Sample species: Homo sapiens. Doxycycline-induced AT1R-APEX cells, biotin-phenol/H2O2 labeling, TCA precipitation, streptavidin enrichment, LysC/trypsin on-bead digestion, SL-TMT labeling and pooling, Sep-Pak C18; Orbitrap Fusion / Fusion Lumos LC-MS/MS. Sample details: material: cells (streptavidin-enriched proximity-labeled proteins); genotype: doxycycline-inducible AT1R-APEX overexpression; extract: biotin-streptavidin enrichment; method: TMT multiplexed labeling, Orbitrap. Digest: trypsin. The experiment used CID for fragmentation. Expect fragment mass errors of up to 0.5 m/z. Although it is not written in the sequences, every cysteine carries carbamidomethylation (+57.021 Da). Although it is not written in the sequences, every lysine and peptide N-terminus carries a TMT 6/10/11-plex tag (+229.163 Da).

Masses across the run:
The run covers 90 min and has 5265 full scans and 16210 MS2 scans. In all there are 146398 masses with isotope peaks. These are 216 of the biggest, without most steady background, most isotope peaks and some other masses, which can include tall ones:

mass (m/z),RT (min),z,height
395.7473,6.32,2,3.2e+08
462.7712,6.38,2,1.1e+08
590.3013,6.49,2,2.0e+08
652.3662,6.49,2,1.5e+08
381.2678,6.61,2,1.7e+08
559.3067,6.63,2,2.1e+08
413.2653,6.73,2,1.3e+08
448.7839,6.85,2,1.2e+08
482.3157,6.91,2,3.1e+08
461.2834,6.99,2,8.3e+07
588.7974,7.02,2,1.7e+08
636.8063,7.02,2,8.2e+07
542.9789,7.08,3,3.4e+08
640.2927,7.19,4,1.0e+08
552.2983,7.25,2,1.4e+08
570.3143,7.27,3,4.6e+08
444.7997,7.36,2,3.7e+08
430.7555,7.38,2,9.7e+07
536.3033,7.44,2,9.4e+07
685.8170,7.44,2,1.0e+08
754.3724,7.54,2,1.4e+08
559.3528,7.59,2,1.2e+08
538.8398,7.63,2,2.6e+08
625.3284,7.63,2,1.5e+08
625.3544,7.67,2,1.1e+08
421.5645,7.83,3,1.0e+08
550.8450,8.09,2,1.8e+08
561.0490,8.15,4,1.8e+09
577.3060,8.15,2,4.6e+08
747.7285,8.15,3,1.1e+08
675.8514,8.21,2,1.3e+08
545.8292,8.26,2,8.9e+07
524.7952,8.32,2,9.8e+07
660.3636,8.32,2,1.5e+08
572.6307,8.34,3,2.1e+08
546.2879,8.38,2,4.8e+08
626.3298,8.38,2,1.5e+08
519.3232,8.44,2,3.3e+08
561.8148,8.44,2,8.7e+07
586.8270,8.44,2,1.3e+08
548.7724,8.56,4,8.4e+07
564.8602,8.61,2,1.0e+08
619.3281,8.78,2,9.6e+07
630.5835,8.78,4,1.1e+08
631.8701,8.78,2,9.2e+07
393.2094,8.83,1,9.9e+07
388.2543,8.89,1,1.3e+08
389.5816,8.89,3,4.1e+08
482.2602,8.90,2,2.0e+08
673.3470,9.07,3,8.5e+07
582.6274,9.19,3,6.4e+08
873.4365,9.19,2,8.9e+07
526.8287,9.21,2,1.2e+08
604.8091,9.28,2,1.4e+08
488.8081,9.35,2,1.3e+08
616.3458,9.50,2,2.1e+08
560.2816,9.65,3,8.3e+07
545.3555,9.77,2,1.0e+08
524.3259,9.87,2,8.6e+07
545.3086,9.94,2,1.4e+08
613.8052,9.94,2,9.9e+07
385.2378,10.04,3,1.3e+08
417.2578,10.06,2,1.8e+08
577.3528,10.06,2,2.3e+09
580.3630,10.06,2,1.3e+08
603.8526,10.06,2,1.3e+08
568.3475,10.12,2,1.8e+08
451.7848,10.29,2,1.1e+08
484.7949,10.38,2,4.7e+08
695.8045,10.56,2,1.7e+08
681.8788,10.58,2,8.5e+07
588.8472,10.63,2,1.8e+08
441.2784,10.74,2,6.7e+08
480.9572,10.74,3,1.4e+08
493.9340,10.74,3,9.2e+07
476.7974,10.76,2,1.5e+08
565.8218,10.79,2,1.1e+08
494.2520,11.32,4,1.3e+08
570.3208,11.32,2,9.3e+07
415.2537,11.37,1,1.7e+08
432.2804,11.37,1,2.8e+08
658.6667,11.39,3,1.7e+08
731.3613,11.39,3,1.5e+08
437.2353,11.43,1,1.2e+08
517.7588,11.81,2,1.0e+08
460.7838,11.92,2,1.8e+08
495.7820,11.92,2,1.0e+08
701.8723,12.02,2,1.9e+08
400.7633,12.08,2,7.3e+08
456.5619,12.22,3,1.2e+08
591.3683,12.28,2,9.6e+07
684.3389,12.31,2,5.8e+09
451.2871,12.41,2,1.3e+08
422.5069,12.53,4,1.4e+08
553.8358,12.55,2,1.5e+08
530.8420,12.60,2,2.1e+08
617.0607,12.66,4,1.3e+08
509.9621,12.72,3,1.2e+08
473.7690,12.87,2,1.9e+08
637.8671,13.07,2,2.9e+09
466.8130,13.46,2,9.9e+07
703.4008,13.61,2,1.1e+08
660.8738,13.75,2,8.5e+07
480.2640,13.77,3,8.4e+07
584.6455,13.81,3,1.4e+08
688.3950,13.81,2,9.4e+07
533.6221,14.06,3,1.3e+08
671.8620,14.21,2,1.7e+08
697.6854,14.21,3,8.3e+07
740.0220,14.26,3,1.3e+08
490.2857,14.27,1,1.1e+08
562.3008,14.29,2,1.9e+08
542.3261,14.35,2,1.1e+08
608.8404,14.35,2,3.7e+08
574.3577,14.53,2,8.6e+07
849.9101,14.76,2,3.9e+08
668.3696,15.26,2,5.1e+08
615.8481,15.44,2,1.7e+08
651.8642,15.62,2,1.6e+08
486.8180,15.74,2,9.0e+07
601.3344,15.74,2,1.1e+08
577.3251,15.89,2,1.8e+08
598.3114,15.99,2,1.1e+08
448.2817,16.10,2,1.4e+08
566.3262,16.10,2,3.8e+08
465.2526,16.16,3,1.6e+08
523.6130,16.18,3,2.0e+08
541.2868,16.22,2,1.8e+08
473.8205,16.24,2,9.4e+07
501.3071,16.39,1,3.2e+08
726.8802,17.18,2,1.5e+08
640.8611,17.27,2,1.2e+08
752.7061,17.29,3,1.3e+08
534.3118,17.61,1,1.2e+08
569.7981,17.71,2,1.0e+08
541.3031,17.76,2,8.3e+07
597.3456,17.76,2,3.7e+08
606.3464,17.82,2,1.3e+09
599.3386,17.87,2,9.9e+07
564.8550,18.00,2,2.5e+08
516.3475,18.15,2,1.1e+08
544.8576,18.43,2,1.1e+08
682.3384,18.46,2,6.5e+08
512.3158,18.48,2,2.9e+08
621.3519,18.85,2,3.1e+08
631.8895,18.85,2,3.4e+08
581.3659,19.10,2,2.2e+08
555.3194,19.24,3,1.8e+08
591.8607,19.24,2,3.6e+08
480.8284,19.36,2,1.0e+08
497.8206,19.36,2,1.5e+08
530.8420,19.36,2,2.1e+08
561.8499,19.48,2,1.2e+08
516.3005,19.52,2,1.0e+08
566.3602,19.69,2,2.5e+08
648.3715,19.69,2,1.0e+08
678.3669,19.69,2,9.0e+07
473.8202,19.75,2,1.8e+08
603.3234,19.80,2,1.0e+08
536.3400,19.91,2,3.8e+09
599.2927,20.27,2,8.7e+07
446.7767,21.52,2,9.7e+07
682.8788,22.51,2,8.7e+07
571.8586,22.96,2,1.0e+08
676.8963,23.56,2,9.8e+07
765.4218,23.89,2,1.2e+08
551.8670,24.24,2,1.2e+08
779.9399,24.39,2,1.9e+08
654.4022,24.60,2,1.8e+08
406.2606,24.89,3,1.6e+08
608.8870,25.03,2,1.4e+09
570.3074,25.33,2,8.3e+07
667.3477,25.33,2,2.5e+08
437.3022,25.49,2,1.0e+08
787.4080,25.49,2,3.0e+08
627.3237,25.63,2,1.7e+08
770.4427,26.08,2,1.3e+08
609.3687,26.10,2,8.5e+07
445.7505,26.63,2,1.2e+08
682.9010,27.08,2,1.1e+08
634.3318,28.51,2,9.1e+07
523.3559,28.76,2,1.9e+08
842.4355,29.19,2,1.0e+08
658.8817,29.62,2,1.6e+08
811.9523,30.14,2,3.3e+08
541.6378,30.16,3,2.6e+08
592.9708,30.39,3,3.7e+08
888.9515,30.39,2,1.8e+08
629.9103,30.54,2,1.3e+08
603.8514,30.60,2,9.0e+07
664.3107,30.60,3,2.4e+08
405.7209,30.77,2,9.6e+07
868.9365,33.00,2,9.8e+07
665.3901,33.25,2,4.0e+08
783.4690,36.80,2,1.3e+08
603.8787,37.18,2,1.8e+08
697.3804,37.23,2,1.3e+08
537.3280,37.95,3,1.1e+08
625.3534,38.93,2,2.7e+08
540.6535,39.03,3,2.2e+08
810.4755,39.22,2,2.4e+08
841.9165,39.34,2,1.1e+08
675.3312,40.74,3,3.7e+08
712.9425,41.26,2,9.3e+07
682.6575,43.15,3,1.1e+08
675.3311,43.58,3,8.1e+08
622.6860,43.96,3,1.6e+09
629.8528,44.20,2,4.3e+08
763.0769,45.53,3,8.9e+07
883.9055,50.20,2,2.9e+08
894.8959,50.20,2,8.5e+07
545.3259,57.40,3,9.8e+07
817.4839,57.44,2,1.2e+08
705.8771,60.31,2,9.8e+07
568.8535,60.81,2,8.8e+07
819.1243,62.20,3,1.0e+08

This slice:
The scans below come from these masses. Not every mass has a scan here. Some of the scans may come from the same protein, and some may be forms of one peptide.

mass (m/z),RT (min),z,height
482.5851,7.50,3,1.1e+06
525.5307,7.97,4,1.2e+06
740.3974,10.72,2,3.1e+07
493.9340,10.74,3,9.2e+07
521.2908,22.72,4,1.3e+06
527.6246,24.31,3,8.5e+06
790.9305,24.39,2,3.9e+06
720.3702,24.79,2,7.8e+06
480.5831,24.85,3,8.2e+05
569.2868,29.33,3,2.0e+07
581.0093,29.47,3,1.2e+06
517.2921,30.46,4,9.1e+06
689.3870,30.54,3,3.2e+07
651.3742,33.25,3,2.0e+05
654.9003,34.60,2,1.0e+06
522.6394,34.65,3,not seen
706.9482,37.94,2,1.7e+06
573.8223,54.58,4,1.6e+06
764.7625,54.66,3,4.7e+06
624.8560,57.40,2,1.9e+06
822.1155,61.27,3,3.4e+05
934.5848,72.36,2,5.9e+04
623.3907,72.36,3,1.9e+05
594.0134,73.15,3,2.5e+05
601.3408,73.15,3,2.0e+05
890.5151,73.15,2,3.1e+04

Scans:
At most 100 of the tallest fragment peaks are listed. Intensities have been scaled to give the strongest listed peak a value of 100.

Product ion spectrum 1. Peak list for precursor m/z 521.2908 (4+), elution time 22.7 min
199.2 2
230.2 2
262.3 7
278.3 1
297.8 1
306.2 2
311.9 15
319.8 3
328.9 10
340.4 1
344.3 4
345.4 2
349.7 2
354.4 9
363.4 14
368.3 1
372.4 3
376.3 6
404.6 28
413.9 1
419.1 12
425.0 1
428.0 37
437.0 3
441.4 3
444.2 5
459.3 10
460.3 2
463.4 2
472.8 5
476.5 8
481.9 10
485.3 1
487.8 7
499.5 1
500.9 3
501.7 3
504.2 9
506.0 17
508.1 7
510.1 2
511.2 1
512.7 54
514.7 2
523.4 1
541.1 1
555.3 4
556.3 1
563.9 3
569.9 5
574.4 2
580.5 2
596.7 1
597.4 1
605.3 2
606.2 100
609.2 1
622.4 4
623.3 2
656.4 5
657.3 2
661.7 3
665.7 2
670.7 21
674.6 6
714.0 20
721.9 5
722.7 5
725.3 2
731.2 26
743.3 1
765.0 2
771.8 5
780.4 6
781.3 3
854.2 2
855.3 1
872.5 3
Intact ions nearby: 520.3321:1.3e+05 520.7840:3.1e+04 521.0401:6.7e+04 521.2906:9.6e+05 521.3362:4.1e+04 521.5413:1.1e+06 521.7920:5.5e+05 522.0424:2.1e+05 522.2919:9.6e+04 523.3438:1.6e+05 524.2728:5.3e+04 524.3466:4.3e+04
Proposed sequence: NPNTSEPQHLLVM(ox)K [near certain, 99%]
Source protein: Sodium/potassium-transporting ATPase subunit alpha-1 (ATP1A1, P05023)
Assigned peaks:
ion	m/z
y(8)++	606.2
y(8)+++	404.6
b(11)++	731.2
y(9)++	670.7
y(10)++	714.0
y(3)++	311.9
b(4)++	328.9
b(10)++	674.6
y(1)	376.3
b(4)	656.4
y(3)	622.4
b(3)	555.3
b(1)	344.3
b(6)	872.5
b(4) M+1	657.3
y(3) M+1	623.3
b(3) M+1	556.3

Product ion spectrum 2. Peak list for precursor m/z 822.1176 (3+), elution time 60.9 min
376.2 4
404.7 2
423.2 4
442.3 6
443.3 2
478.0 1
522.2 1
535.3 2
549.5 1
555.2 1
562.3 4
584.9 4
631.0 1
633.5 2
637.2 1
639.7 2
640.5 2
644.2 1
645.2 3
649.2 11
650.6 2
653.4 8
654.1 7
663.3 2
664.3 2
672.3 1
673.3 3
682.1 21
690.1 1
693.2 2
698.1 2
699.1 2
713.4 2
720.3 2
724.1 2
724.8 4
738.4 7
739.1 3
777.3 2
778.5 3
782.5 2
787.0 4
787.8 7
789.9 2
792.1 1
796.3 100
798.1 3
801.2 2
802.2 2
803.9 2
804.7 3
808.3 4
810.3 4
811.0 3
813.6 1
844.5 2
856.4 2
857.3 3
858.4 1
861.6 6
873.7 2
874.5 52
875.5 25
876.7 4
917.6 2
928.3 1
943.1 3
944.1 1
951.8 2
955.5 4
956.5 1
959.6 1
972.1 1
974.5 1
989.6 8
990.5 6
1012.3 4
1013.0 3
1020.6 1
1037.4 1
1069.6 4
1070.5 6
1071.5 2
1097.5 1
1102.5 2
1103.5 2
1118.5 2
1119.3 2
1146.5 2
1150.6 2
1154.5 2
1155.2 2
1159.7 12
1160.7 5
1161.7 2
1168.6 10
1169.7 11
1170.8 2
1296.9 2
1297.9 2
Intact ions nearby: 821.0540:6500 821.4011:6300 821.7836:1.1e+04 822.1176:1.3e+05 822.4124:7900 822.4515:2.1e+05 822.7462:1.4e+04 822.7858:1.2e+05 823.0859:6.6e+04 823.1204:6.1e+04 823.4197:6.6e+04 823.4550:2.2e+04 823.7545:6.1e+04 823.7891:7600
Proposed sequence: PDLGTLENVHGLDPNTWK [very likely, 90%]
Source protein: Phosphatidylinositol transfer protein beta isoform (PITPNB, P48739)
Assigned peaks:
ion	m/z
b(13)++	796.3
y(5)	874.5
y(5) M+1	875.5
b(11)++	682.1
y(8)	1159.7
y(9)++	649.2
b(9)	1168.6
b(10)++	653.4
y(6)	989.6
b(12)++	738.4
y(6) M+1	990.5
b(2)	442.3
y(8) M+1	1160.7
b(13)-H2O++	787.0
y(2)	562.3
y(1)	376.2
b(2) M+1	443.3

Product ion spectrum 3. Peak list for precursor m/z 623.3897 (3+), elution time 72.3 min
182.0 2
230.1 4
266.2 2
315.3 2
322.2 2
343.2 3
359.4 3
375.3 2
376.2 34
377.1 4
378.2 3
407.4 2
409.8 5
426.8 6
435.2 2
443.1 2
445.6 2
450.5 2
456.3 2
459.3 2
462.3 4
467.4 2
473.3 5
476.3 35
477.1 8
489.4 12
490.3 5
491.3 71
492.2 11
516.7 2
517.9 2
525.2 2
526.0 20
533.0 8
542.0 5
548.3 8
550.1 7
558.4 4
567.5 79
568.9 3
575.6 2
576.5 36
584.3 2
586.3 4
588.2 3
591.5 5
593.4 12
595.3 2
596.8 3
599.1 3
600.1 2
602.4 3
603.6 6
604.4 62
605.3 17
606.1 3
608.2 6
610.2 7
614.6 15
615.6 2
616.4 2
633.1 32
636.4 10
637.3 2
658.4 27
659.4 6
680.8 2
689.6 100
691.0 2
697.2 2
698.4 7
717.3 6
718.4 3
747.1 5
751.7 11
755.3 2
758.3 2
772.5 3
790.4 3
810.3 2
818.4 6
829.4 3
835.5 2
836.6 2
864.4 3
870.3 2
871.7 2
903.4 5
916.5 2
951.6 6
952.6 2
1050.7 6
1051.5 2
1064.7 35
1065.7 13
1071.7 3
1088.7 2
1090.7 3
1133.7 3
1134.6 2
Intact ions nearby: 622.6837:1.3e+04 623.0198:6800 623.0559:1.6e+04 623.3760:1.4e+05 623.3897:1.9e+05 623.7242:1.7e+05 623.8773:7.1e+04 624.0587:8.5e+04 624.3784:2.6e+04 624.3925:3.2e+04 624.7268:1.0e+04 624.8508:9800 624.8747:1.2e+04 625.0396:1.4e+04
Proposed sequence: VVTEPPVVTLLDK [near certain, 99%]
Source protein: Volume-regulated anion channel subunit LRRC8E (LRRC8E, Q6NSJ5)
Assigned peaks:
ion	m/z
b(11)++	689.6
b(9)-H2O++	567.5
y(2)	491.3
y(3)	604.4
b(9)++	576.5
b(7)++	476.3
y(1)	376.2
b(10)++	633.1
b(4)	658.4
b(8)++	526.0
y(3) M+1	605.3
y(2) M+1	492.2
y(8)-H2O++	548.3
y(5)	818.4
y(4)	717.3
b(7)	951.6
b(4) M+1	659.4
b(8)	1050.7
y(2)-H2O	473.3
y(1) M+1	377.1
y(4) M+1	718.4
b(7) M+1	952.6
y(6)++	459.3
b(5)	755.3

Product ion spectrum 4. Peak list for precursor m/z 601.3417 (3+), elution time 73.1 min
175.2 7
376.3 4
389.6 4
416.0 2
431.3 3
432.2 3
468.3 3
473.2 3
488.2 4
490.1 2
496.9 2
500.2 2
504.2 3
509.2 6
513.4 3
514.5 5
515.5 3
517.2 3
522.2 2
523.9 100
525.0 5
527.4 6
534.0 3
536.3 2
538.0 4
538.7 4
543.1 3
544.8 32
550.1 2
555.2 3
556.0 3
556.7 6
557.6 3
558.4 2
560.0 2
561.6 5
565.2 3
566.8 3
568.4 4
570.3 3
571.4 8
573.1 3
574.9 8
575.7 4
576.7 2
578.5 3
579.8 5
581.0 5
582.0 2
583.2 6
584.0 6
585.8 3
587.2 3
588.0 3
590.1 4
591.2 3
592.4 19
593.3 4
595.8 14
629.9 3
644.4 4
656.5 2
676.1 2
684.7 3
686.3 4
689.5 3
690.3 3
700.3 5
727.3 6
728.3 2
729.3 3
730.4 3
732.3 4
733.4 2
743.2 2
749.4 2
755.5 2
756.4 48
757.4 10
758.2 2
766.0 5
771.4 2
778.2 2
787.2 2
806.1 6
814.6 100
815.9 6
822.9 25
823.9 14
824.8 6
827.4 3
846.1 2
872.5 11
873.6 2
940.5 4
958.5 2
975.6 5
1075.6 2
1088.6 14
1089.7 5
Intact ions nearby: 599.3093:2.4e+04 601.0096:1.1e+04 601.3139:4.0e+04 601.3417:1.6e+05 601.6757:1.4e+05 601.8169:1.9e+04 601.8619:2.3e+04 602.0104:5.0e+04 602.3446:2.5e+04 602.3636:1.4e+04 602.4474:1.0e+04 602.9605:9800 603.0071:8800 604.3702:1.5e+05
Proposed sequence: NSLPDALLPNLLDR plus a sodium ion in place of a proton (+21.982 Da), site not determined [very likely, 90%]
Source protein: Dedicator of cytokinesis protein 7 (DOCK7, Q96N67)
Assigned peaks:
ion	m/z
y(9)++	523.9
b(13)++	814.6
b(5)	756.4
p-H2O+++	595.8
b(5) M+1	757.4
y(1)	175.2
y(8)	975.6
b(2)	431.3
b(6)	827.4
y(6)	749.4

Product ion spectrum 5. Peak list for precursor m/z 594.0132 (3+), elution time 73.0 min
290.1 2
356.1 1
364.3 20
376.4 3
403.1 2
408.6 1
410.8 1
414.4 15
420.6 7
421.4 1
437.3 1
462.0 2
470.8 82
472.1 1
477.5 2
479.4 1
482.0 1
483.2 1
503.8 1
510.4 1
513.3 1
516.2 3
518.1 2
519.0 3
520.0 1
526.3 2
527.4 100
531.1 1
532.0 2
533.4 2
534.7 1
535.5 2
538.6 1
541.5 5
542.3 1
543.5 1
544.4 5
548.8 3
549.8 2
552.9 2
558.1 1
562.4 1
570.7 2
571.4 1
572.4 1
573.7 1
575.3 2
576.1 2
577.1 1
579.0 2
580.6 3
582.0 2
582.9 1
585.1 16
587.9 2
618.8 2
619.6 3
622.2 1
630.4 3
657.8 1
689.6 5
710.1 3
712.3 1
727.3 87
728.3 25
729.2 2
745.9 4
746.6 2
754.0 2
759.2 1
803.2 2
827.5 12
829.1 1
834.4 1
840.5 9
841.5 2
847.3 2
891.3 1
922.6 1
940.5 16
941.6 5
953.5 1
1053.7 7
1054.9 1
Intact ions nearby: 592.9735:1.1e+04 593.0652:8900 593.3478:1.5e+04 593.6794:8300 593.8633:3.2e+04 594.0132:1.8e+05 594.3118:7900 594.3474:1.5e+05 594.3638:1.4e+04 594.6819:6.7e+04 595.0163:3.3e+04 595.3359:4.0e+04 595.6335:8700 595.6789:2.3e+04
Proposed sequence: NSLPDALLPNLLDR [near certain, 99%]
Source protein: Dedicator of cytokinesis protein 7 (DOCK7, Q96N67)
Assigned peaks:
ion	m/z
b(8)++	527.4
y(6)	727.3
b(7)++	470.8
y(6) M+1	728.3
y(6)++	364.3
b(7)	940.5
b(6)++ or b(2)-NH3	414.4
b(6)	827.5
y(7)	840.5
b(8)	1053.7
b(3)	544.4
b(7) M+1	941.6
b(11)++	689.6
y(13)-H2O++	710.1
y(4)	516.2
y(5)	630.4
y(7) M+1	841.5
y(11)++	618.8
y(8)++	477.5

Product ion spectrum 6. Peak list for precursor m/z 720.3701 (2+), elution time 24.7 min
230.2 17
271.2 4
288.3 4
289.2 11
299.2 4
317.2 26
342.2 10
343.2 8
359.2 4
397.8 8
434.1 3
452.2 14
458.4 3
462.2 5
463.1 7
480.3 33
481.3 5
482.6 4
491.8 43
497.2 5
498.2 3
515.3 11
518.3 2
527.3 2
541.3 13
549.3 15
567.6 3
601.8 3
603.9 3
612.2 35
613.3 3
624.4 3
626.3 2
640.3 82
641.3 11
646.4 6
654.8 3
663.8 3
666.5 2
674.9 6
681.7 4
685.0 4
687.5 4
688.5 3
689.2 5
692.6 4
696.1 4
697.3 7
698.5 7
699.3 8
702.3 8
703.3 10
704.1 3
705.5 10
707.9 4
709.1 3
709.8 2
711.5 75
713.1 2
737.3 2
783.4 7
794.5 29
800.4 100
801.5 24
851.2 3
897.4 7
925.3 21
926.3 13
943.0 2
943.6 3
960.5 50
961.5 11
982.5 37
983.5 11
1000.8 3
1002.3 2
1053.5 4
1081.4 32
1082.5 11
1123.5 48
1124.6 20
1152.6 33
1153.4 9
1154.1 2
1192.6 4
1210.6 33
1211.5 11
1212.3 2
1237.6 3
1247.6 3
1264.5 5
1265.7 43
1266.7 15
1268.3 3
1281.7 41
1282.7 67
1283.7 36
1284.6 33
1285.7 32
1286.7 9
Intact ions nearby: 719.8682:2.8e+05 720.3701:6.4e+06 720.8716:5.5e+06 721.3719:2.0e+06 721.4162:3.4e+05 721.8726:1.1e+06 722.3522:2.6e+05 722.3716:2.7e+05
Proposed sequence: SYCPGMGVALR [near certain, 99%]
Source protein: Sodium/potassium-transporting ATPase subunit alpha-1 (ATP1A1, P05023) (or a close relative)
Assigned peaks:
ion	m/z
y(8)	800.4
b(3)	640.3
p-H2O++	711.5
y(9)	960.5
y(10)	1123.5
b(10)	1265.7
b(7)	982.5
a(3)	612.2
b(9)	1152.6
b(2)	480.3
b(8)	1081.4
b(5)	794.5
b(1)	317.2
y(8) M+1	801.5
b(6)	925.3
y(10) M+1	1124.6
b(10) M+1	1266.7
a(2)	452.2
b(6) M+1	926.3
y(5)	515.3
b(3) M+1	641.3
y(9) M+1	961.5
a(1)	289.2
b(7) M+1	983.5
b(8) M+1	1082.5
y(7)	703.3
y(3)-NH3	342.2
b(9) M+1	1153.4
y(8)-NH3	783.4
y(6)	646.4
b(2)-H2O	462.2
b(2) M+1	481.3
y(3)	359.2
y(2)-NH3	271.2
y(2)	288.3
y(4)	458.4
y(7) M+1	704.1
b(10)-H2O	1247.6
b(4)	737.3

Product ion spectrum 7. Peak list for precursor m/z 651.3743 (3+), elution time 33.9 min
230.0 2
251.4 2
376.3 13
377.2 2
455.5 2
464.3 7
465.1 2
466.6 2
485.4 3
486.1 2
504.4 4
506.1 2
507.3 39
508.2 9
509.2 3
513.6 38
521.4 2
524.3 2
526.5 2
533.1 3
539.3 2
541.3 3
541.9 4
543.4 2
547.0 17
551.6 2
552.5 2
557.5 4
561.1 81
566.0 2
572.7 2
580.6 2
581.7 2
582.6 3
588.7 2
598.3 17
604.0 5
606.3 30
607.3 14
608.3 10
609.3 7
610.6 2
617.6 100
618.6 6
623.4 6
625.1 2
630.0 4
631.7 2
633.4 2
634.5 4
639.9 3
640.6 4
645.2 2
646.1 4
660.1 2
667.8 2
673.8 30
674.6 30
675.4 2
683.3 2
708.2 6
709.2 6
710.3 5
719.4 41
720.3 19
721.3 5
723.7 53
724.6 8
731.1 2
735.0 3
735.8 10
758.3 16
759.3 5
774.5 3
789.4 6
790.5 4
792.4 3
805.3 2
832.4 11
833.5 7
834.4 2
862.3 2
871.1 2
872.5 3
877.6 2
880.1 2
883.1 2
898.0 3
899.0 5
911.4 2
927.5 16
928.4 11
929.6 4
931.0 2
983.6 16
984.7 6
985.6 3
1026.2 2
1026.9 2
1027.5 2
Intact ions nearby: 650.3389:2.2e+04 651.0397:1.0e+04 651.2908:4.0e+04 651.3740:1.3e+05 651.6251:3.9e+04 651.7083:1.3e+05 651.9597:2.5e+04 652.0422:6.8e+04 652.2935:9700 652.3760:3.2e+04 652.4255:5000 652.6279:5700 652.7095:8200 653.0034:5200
Proposed sequence: PNTSEPQHLLVMK [near certain, 99%]
Source protein: Sodium/potassium-transporting ATPase subunit alpha-1 (ATP1A1, P05023)
Assigned peaks:
ion	m/z
b(9)++	617.6
b(8)++	561.1
b(11)++	723.7
y(4)	719.4
y(2)	507.3
y(3)	606.3
b(10)++	673.8
y(4) M+1	720.3
y(8)++	598.3
b(5)	758.3
b(7)	983.6
y(3) M+1	607.3
y(1)	376.3
y(5)	832.4
y(2) M+1	508.2
y(5) M+1	833.5
b(7) M+1	984.7
b(5) M+1	759.3
y(6)++	485.4
y(1) M+1	377.2

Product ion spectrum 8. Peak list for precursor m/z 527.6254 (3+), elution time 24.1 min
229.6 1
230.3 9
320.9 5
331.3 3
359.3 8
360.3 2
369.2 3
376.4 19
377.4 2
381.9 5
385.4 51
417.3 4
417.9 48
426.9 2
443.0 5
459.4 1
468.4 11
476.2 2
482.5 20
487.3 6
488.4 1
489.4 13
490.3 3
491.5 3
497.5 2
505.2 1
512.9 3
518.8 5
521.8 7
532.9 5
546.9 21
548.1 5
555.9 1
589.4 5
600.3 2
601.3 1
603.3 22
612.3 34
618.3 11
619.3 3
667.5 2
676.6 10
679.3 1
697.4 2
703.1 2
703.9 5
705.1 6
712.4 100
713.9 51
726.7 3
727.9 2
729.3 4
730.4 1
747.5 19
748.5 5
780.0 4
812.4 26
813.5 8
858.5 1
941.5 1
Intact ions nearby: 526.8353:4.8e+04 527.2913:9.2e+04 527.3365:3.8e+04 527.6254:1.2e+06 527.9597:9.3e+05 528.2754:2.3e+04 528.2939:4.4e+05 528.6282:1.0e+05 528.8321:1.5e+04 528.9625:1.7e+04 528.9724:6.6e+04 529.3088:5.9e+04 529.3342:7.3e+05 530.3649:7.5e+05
Proposed sequence: EQPLDEELK + a sodium ion in place of a proton (+21.982 Da) (site open) [very likely, 90%]
Source protein: Sodium/potassium-transporting ATPase subunit alpha-1 (ATP1A1, P05023)
Assigned peaks:
ion	m/z
y(4)++	385.4
y(8)++	612.3
b(5)	812.4
b(7)++	546.9
b(6)++	482.5
y(1)	376.4
y(2)	489.4
y(3)	618.3
b(1)	359.3
b(5) M+1	813.5
b(2)	487.3
y(5)++	443.0
y(3) M+1	619.3
a(1)	331.3
y(2) M+1	490.3
b(4)	697.4
y(1) M+1	377.4
b(1) M+1	360.3
b(2) M+1	488.4

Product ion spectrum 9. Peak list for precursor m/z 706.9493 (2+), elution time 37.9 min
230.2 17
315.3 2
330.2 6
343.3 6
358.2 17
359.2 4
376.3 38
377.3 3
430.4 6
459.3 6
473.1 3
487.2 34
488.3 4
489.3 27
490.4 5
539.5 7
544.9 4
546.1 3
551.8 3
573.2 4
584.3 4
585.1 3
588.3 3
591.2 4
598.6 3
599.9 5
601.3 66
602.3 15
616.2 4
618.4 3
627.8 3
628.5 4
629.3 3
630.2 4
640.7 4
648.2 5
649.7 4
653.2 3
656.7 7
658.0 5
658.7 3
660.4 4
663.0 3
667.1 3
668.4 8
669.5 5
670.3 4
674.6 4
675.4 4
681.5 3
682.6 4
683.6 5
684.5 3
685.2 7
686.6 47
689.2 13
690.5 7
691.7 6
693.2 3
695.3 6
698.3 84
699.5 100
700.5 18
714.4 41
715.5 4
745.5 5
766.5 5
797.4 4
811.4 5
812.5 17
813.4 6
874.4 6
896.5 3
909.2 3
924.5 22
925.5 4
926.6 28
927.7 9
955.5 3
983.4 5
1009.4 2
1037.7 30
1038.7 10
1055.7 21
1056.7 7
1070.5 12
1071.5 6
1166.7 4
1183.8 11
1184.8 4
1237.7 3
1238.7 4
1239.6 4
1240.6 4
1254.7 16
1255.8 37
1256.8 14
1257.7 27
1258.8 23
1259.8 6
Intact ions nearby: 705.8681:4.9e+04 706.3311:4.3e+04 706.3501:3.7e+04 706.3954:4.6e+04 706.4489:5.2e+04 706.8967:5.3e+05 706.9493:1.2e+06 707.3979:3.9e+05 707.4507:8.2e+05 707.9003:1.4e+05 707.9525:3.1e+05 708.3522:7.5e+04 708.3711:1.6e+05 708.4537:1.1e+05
Proposed sequence: QENLPILK [near certain, 99%]
Source protein: Sodium/potassium-transporting ATPase subunit alpha-1 (ATP1A1, P05023)
Assigned peaks:
ion	m/z
y(4)	699.5
p-H2O++	698.3
b(3)	601.3
b(4)	714.4
y(1)	376.3
b(2)	487.2
b(7) or y(7)-H2O	1037.7
y(6)	926.6
y(2)	489.3
b(6)	924.5
y(7)	1055.7
y(4) M+1	700.5
y(5)	812.5
b(1)	358.2
y(6) M+1	927.7
y(7) M+1	1056.7
a(1)	330.2
y(5) M+1	813.4
a(2)	459.3
y(2) M+1	490.4
b(5)	811.4
a(3)	573.2
b(4) M+1	715.5
b(6) M+1	925.5
b(2) M+1	488.3
b(3)-NH3	584.3
y(4)-H2O	681.5
a(6)	896.5
y(1) M+1	377.3

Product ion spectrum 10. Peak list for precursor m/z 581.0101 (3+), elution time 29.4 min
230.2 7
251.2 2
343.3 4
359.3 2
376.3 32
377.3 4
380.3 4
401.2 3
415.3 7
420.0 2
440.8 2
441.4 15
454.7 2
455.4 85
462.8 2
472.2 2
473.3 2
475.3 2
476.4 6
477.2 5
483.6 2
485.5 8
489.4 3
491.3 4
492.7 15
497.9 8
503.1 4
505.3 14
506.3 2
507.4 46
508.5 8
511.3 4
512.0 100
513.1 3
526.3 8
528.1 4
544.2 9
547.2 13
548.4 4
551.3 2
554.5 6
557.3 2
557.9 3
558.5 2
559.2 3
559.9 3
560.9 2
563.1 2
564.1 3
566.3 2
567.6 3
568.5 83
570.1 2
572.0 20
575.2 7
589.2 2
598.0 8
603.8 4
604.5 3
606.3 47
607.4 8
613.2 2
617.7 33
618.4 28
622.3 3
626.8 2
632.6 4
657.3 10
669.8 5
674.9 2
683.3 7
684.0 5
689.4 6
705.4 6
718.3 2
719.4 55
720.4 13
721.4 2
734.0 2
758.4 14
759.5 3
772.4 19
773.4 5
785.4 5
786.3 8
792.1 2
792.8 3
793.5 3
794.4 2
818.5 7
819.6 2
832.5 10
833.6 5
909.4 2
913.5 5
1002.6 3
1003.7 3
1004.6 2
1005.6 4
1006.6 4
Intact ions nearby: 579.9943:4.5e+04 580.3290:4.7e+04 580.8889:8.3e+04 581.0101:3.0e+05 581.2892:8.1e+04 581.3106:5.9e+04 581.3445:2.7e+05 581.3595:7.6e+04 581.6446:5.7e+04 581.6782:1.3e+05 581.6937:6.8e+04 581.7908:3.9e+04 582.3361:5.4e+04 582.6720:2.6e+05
Relative to scan 7, the neutral mass is about 211.09 Da lighter. Recurring here: scan 7's y(1), y(2), y(3), y(4), y(5), y(6)++ and y(8)++. Moved by the same mass, divided by the ion's charge: scan 7's b(5) to 547.2 (b(3) here), b(7) to 772.4 (b(5) here), b(8)++ to 455.4 (b(6)++ here), b(9)++ to 512.0 (b(7)++ here), b(10)++ to 568.5 (b(8)++ here).
Proposed sequence: TSEPQHLLVMK [near certain, 99%]
Source protein: Sodium/potassium-transporting ATPase subunit alpha-1 (ATP1A1, P05023)
Assigned peaks:
ion	m/z
b(7)++	512.0
b(6)++	455.4
b(8)++	568.5
y(4)	719.4
y(3)	606.3
y(2)	507.4
b(9)++	617.7
y(1)	376.3
b(5)	772.4
b(3)	547.2
y(4) M+1	720.4
y(5)	832.5
y(6)++	485.5
y(2) M+1	508.5
y(8)++	598.0
y(3) M+1	607.4
b(5) M+1	773.4
y(5) M+1	833.6
y(1) M+1	377.3
b(6)	909.4

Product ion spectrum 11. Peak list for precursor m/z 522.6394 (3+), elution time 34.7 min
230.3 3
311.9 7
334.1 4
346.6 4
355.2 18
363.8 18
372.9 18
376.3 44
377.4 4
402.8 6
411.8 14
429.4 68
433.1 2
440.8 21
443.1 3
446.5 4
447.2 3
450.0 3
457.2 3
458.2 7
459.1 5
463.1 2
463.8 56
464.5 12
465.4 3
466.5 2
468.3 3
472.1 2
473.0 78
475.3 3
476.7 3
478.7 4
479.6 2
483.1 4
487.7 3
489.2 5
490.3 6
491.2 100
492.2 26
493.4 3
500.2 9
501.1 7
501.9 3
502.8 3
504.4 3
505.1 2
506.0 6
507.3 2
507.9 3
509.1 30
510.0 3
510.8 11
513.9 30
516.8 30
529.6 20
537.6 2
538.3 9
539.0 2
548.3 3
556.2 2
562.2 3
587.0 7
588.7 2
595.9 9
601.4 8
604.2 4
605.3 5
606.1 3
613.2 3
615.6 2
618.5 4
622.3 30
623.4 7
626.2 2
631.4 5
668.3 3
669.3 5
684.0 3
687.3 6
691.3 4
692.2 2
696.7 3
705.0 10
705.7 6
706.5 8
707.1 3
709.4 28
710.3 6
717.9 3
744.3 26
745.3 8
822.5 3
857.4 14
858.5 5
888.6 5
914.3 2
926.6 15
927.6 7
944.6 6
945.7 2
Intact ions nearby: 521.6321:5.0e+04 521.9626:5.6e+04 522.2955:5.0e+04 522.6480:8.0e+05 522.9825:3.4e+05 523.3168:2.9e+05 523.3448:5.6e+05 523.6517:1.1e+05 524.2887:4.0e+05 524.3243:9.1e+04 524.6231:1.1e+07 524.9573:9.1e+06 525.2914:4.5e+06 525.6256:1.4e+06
Proposed sequence: QTATILSMDK [near certain, 99%]
Source protein: GTP-binding protein 1 (GTPBP1, O00178)
Assigned peaks:
ion	m/z
y(2)	491.2
b(7)++	473.0
b(6)++	429.4
b(7)-H2O++	463.8
y(1)	376.3
p-H2O+++	516.8
y(3)	622.3
y(4)	709.4
b(5)	744.3
y(2) M+1	492.2
b(8)-H2O++	529.6
y(4)++	355.2
b(5)++	372.9
b(5)-H2O++	363.8
y(5)++	411.8
b(6)	857.4
b(9)++ or y(9)-H2O++	595.9
b(8)++	538.3
b(5) M+1	745.3
y(3) M+1	623.4
b(7)	944.6
y(4) M+1	710.3
b(4)	631.4
b(6) M+1	858.5
y(1) M+1	377.4
y(5)	822.5
b(7) M+1	945.7

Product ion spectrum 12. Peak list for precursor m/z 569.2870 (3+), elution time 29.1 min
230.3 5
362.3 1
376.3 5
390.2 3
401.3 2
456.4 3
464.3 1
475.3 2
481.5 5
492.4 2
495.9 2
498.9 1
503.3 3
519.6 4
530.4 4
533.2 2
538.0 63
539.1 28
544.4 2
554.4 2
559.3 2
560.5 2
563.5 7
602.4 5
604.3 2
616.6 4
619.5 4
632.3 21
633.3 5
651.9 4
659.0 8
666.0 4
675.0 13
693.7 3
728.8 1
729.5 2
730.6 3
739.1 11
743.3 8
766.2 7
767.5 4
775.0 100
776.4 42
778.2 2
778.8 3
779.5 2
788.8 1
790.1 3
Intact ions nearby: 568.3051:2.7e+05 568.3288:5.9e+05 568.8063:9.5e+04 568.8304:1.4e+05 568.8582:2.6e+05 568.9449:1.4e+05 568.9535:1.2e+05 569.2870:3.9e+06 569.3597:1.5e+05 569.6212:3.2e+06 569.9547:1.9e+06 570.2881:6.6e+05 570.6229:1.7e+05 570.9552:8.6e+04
Proposed sequence: unidentified

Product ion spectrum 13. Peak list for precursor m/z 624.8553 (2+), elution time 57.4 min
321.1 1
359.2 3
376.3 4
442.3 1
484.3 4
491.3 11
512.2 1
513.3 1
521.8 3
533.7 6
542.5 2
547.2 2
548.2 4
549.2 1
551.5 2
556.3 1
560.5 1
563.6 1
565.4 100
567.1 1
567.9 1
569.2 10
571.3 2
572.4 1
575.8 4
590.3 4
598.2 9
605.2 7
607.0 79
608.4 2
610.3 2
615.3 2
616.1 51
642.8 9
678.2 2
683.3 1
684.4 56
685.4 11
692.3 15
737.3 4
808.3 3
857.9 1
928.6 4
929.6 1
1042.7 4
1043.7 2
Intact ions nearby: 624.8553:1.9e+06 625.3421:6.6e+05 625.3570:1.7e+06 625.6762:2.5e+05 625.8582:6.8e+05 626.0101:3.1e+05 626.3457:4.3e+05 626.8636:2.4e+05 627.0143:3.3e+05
Proposed sequence: IVEIPFNST [near certain, 98%]
Source protein: Sodium/potassium-transporting ATPase subunit alpha-1 (ATP1A1, P05023)
Assigned peaks:
ion	m/z
y(5)	565.4
b(4)	684.4
p-H2O++	616.1
b(4) M+1	685.4
b(7)	1042.7
b(6)	928.6
y(5)-NH3	548.2
b(3)	571.3
y(5)-H2O	547.2
b(7) M+1	1043.7
y(5)-NH3 M+1	549.2
b(6) M+1	929.6

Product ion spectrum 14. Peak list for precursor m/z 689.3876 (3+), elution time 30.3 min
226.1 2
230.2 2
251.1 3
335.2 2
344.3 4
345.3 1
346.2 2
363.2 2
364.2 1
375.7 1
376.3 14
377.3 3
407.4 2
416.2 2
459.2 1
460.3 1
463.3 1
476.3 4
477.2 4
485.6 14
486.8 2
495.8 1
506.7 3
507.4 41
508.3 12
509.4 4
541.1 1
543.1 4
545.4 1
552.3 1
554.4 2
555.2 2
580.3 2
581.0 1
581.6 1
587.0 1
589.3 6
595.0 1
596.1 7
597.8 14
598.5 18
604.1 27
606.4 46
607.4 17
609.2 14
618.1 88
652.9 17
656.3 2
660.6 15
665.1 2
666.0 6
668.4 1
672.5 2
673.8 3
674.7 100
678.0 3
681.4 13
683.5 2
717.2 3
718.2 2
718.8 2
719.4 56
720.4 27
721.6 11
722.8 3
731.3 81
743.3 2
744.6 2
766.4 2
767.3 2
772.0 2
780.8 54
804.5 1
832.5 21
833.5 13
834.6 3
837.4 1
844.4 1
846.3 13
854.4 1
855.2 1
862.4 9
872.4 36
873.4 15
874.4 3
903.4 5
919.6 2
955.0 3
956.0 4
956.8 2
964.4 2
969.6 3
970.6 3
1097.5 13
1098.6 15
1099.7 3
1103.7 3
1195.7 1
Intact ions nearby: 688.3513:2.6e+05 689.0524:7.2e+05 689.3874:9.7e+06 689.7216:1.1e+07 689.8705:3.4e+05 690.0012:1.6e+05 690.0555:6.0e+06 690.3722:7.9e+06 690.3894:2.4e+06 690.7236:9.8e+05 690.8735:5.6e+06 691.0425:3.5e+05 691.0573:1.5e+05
Against scan 1, the neutral mass is about 15.99 Da lighter. Shared peaks include scan 1's b(1), b(4), b(6), b(10)++, b(11)++ and y(1). Shifted by that mass, divided by the ion's charge: that scan's y(3) to 606.4, y(8)++ to 597.8.
Proposed sequence: NPNTSEPQHLLVMK [near certain, 99%]
Source protein: Sodium/potassium-transporting ATPase subunit alpha-1 (ATP1A1, P05023)
Assigned peaks:
ion	m/z
b(10)++	674.7
b(9)++	618.1
b(11)++	731.3
y(4)	719.4
b(12)++	780.8
y(3)	606.4
y(2)	507.4
b(6)	872.4
y(4) M+1	720.4
y(5)	832.5
y(3) M+1	607.4
b(6) M+1	873.4
b(9)-H2O++ or b(9)-NH3++	609.2
y(8)++	597.8
b(7)++ or y(6)++	485.6
y(1)	376.3
b(8)	1097.5
b(13)++	846.3
y(5) M+1	833.5
y(2) M+1	508.3
y(13)++	862.4
b(1)	344.3
y(1) M+1	377.3
b(5)	743.3
b(4)	656.3

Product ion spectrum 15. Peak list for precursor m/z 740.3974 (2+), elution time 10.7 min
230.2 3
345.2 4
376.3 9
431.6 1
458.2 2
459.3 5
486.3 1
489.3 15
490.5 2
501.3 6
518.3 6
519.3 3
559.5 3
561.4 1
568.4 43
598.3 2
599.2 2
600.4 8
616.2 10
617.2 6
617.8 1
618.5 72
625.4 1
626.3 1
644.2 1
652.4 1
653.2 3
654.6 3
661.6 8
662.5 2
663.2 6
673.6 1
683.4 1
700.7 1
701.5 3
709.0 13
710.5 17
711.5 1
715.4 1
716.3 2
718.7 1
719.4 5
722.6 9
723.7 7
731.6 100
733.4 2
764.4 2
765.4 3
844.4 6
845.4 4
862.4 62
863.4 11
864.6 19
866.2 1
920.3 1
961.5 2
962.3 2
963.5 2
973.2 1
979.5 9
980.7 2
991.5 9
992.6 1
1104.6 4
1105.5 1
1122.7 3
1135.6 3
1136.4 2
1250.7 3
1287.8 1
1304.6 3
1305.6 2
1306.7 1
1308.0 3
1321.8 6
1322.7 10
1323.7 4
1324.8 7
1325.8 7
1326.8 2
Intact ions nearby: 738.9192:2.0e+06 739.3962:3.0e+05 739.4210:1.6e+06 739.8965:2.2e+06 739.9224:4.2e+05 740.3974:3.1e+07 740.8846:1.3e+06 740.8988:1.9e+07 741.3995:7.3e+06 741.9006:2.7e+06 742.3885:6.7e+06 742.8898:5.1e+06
Proposed sequence: DRDMDELK [near certain, 99%]
Source protein: Sodium/potassium-transporting ATPase subunit alpha-1 (ATP1A1, P05023)
Assigned peaks:
ion	m/z
p-H2O++	731.6
y(3)	618.5
b(5)	862.4
y(7)++	568.4
y(5)	864.6
y(2)	489.3
b(5) M+1	863.4
b(3)	616.2
y(1)	376.3
y(6)	979.5
b(6)	991.5
y(3)-H2O	600.4
b(2)	501.3
b(5)-H2O	844.4
a(4)	719.4
b(7)	1104.6
b(1)	345.2
y(7)	1135.6
y(2) M+1	490.5
y(4)	733.4
a(6)	963.5
y(6) M+1	980.7
b(7) M+1	1105.5
b(6) M+1	992.6

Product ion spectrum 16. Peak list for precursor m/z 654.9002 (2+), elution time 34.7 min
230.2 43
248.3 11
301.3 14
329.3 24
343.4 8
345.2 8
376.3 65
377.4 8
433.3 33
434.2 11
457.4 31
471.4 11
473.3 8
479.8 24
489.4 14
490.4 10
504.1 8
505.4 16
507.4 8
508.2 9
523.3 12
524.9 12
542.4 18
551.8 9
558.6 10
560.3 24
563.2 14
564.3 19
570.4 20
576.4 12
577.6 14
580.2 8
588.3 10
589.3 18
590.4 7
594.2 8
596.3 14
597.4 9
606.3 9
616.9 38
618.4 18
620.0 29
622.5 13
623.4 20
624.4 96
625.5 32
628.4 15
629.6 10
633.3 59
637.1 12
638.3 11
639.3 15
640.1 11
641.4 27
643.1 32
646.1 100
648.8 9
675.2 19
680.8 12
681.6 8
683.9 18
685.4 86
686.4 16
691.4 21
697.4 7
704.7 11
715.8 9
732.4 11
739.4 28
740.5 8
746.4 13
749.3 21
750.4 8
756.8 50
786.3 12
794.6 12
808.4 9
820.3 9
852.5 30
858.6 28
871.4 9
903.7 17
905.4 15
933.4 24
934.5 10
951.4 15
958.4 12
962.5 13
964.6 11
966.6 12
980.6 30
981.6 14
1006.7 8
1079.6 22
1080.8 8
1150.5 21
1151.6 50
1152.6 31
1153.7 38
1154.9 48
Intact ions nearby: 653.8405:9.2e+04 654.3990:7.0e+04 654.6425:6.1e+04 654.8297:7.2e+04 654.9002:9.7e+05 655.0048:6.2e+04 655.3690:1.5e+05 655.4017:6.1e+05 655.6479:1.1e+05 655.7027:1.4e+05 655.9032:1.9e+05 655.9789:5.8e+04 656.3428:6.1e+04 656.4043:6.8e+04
Proposed sequence: VQIDTFK [very likely, 95%]
Source protein: Alpha-globin transcription factor CP2 (TFCP2, Q12800) (or a close relative)
Assigned peaks:
ion	m/z
p-H2O++	646.1
y(3)	624.4
b(4)	685.4
y(1)	376.3
y(3) M+1	625.5
b(2)	457.4
y(6)	980.6
y(5)	852.5
y(4)	739.4
b(1)	329.3
b(6)	933.4
b(3)	570.4
a(3)	542.4
y(2)-H2O	505.4
b(4) M+1	686.4
y(6) M+1	981.6
a(1)	301.3
y(6)-H2O	962.5
y(2)	523.3
b(6) M+1	934.5
y(4) M+1	740.5
y(1) M+1	377.4

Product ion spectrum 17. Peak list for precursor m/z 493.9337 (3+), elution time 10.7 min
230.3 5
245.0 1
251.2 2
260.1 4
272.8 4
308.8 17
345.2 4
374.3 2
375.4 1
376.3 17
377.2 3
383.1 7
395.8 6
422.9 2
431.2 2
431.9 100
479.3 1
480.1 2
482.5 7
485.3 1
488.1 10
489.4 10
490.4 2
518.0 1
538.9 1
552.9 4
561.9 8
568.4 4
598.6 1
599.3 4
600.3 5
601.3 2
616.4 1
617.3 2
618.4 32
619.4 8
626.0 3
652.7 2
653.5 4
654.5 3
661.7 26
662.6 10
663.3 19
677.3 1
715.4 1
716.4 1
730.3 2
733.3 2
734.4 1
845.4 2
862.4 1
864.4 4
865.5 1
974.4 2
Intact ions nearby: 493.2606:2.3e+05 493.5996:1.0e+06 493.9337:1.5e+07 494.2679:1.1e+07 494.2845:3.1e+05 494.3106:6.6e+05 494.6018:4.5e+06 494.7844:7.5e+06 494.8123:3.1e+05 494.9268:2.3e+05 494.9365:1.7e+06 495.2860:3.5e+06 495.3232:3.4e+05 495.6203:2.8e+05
Same neutral mass as scan 15, in a different charge state and at about the same time. The peaks in common include that scan's b(1), b(5), y(1), y(2), y(3), y(4), y(5) and y(7)++.
Proposed sequence: DRDMDELK [near certain, 99%]
Source protein: Sodium/potassium-transporting ATPase subunit alpha-1 (ATP1A1, P05023)
Assigned peaks:
ion	m/z
b(5)++	431.9
y(3)	618.4
y(1)	376.3
b(3)++	308.8
y(2)	489.4
p-H2O+++	488.1
y(3) M+1	619.4
y(3)-H2O	600.3
b(3)-NH3	599.3
y(7)++	568.4
b(1)	345.2
b(7)++	552.9
y(5)	864.4
y(1) M+1	377.2
b(5)-NH3	845.4
b(4)++	374.3
b(2)++	251.2
b(6)-NH3	974.4
y(3)-H2O M+1	601.3
y(4)	733.3
y(2) M+1	490.4
y(5) M+1	865.5
y(4) M+1	734.4
b(5)	862.4

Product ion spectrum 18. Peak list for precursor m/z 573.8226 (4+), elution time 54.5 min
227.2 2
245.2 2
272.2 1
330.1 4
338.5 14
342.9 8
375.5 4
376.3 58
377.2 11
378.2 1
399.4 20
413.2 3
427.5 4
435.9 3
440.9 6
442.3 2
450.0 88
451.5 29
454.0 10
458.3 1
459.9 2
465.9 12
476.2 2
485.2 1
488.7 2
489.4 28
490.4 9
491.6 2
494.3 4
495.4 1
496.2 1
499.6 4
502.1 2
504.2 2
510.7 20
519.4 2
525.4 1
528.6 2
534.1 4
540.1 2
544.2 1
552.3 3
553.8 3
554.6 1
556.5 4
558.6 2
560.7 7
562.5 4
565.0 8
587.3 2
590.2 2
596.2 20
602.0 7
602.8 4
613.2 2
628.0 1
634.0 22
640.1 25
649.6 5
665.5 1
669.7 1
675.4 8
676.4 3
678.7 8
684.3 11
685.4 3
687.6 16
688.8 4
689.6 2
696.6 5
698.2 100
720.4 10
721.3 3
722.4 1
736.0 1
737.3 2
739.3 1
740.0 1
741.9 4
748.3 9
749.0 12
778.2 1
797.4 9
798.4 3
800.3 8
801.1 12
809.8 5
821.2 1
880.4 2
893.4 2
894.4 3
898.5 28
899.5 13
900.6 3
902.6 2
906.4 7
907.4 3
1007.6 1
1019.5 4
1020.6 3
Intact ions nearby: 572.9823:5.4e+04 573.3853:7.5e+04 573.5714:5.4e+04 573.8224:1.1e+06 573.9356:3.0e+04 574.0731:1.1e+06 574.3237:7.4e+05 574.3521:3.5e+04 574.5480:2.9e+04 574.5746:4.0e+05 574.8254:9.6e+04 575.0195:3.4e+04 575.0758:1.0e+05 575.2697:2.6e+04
Proposed sequence: DGPNALTPPPTTPEWIK [near certain, 99%]
Source protein: Sodium/potassium-transporting ATPase subunit alpha-1 (ATP1A1, P05023)
Assigned peaks:
ion	m/z
y(10)++	698.2
b(7)++	450.0
y(1)	376.3
y(5)++	451.5
b(7)	898.5
y(2)	489.4
b(6)++	399.4
b(4)-NH3	596.2
b(12)-H2O++	687.6
y(3)++	338.5
b(7) M+1	899.5
y(1) M+1	377.2
b(5)	684.3
y(11)++	748.3
b(6)	797.4
y(2) M+1	490.4
b(5)++	342.9
y(3)	675.4
y(9)++	649.6
y(7)++	552.3
b(5) M+1	685.4
y(3) M+1	676.4
b(6) M+1	798.4
b(4)	613.2
y(2)++	245.2

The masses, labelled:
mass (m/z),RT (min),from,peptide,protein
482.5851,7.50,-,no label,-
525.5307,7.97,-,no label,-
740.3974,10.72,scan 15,DRDMDELK,ATP1A1
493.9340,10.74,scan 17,DRDMDELK,ATP1A1
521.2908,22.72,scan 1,NPNTSEPQHLLVM(ox)K,ATP1A1
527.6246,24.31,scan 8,"EQPLDEELK, carrying a sodium ion in place of a proton (+21.982 Da) at an undetermined site",ATP1A1
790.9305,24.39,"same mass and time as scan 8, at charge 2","EQPLDEELK, carrying a sodium ion in place of a proton (+21.982 Da) at an undetermined site",ATP1A1
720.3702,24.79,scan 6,SYCPGMGVALR,ATP1A1 (or a close relative)
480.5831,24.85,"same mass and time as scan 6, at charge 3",SYCPGMGVALR,ATP1A1 (or a close relative)
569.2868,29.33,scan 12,no label,-
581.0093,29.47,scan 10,TSEPQHLLVMK,ATP1A1
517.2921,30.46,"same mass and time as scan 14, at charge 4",NPNTSEPQHLLVMK,ATP1A1
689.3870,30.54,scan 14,NPNTSEPQHLLVMK,ATP1A1
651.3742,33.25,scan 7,PNTSEPQHLLVMK,ATP1A1
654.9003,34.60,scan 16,VQIDTFK,TFCP2 (or a close relative)
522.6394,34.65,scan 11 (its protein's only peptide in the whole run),QTATILSMDK,GTPBP1 (rests on one peptide)
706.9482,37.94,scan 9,QENLPILK,ATP1A1
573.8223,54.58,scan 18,DGPNALTPPPTTPEWIK,ATP1A1
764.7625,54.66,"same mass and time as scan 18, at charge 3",DGPNALTPPPTTPEWIK,ATP1A1
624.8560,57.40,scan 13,IVEIPFNST,ATP1A1
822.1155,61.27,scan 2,PDLGTLENVHGLDPNTWK,PITPNB
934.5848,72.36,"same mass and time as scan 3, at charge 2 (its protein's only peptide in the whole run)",VVTEPPVVTLLDK,LRRC8E (rests on one peptide)
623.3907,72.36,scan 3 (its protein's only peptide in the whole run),VVTEPPVVTLLDK,LRRC8E (rests on one peptide)
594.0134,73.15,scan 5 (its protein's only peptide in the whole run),NSLPDALLPNLLDR,DOCK7 (rests on one peptide)
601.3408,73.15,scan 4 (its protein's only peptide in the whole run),"NSLPDALLPNLLDR plus a sodium ion in place of a proton (+21.982 Da), site not determined",DOCK7 (rests on one peptide)
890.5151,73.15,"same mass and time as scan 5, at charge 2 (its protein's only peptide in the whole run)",NSLPDALLPNLLDR,DOCK7 (rests on one peptide)

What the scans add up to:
- Scans 1, 6, 7, 8, 9, 10, 13, 14, 15, 17 and 18: 9 peptides of Sodium/potassium-transporting ATPase subunit alpha-1 (ATP1A1, P05023). These scans cover residues 29-36, 75-91, 437-444, 477-485, 495-508, 527-535 and 969-979 of its 1023 residues. 1 of the peptides could also come from a close relative.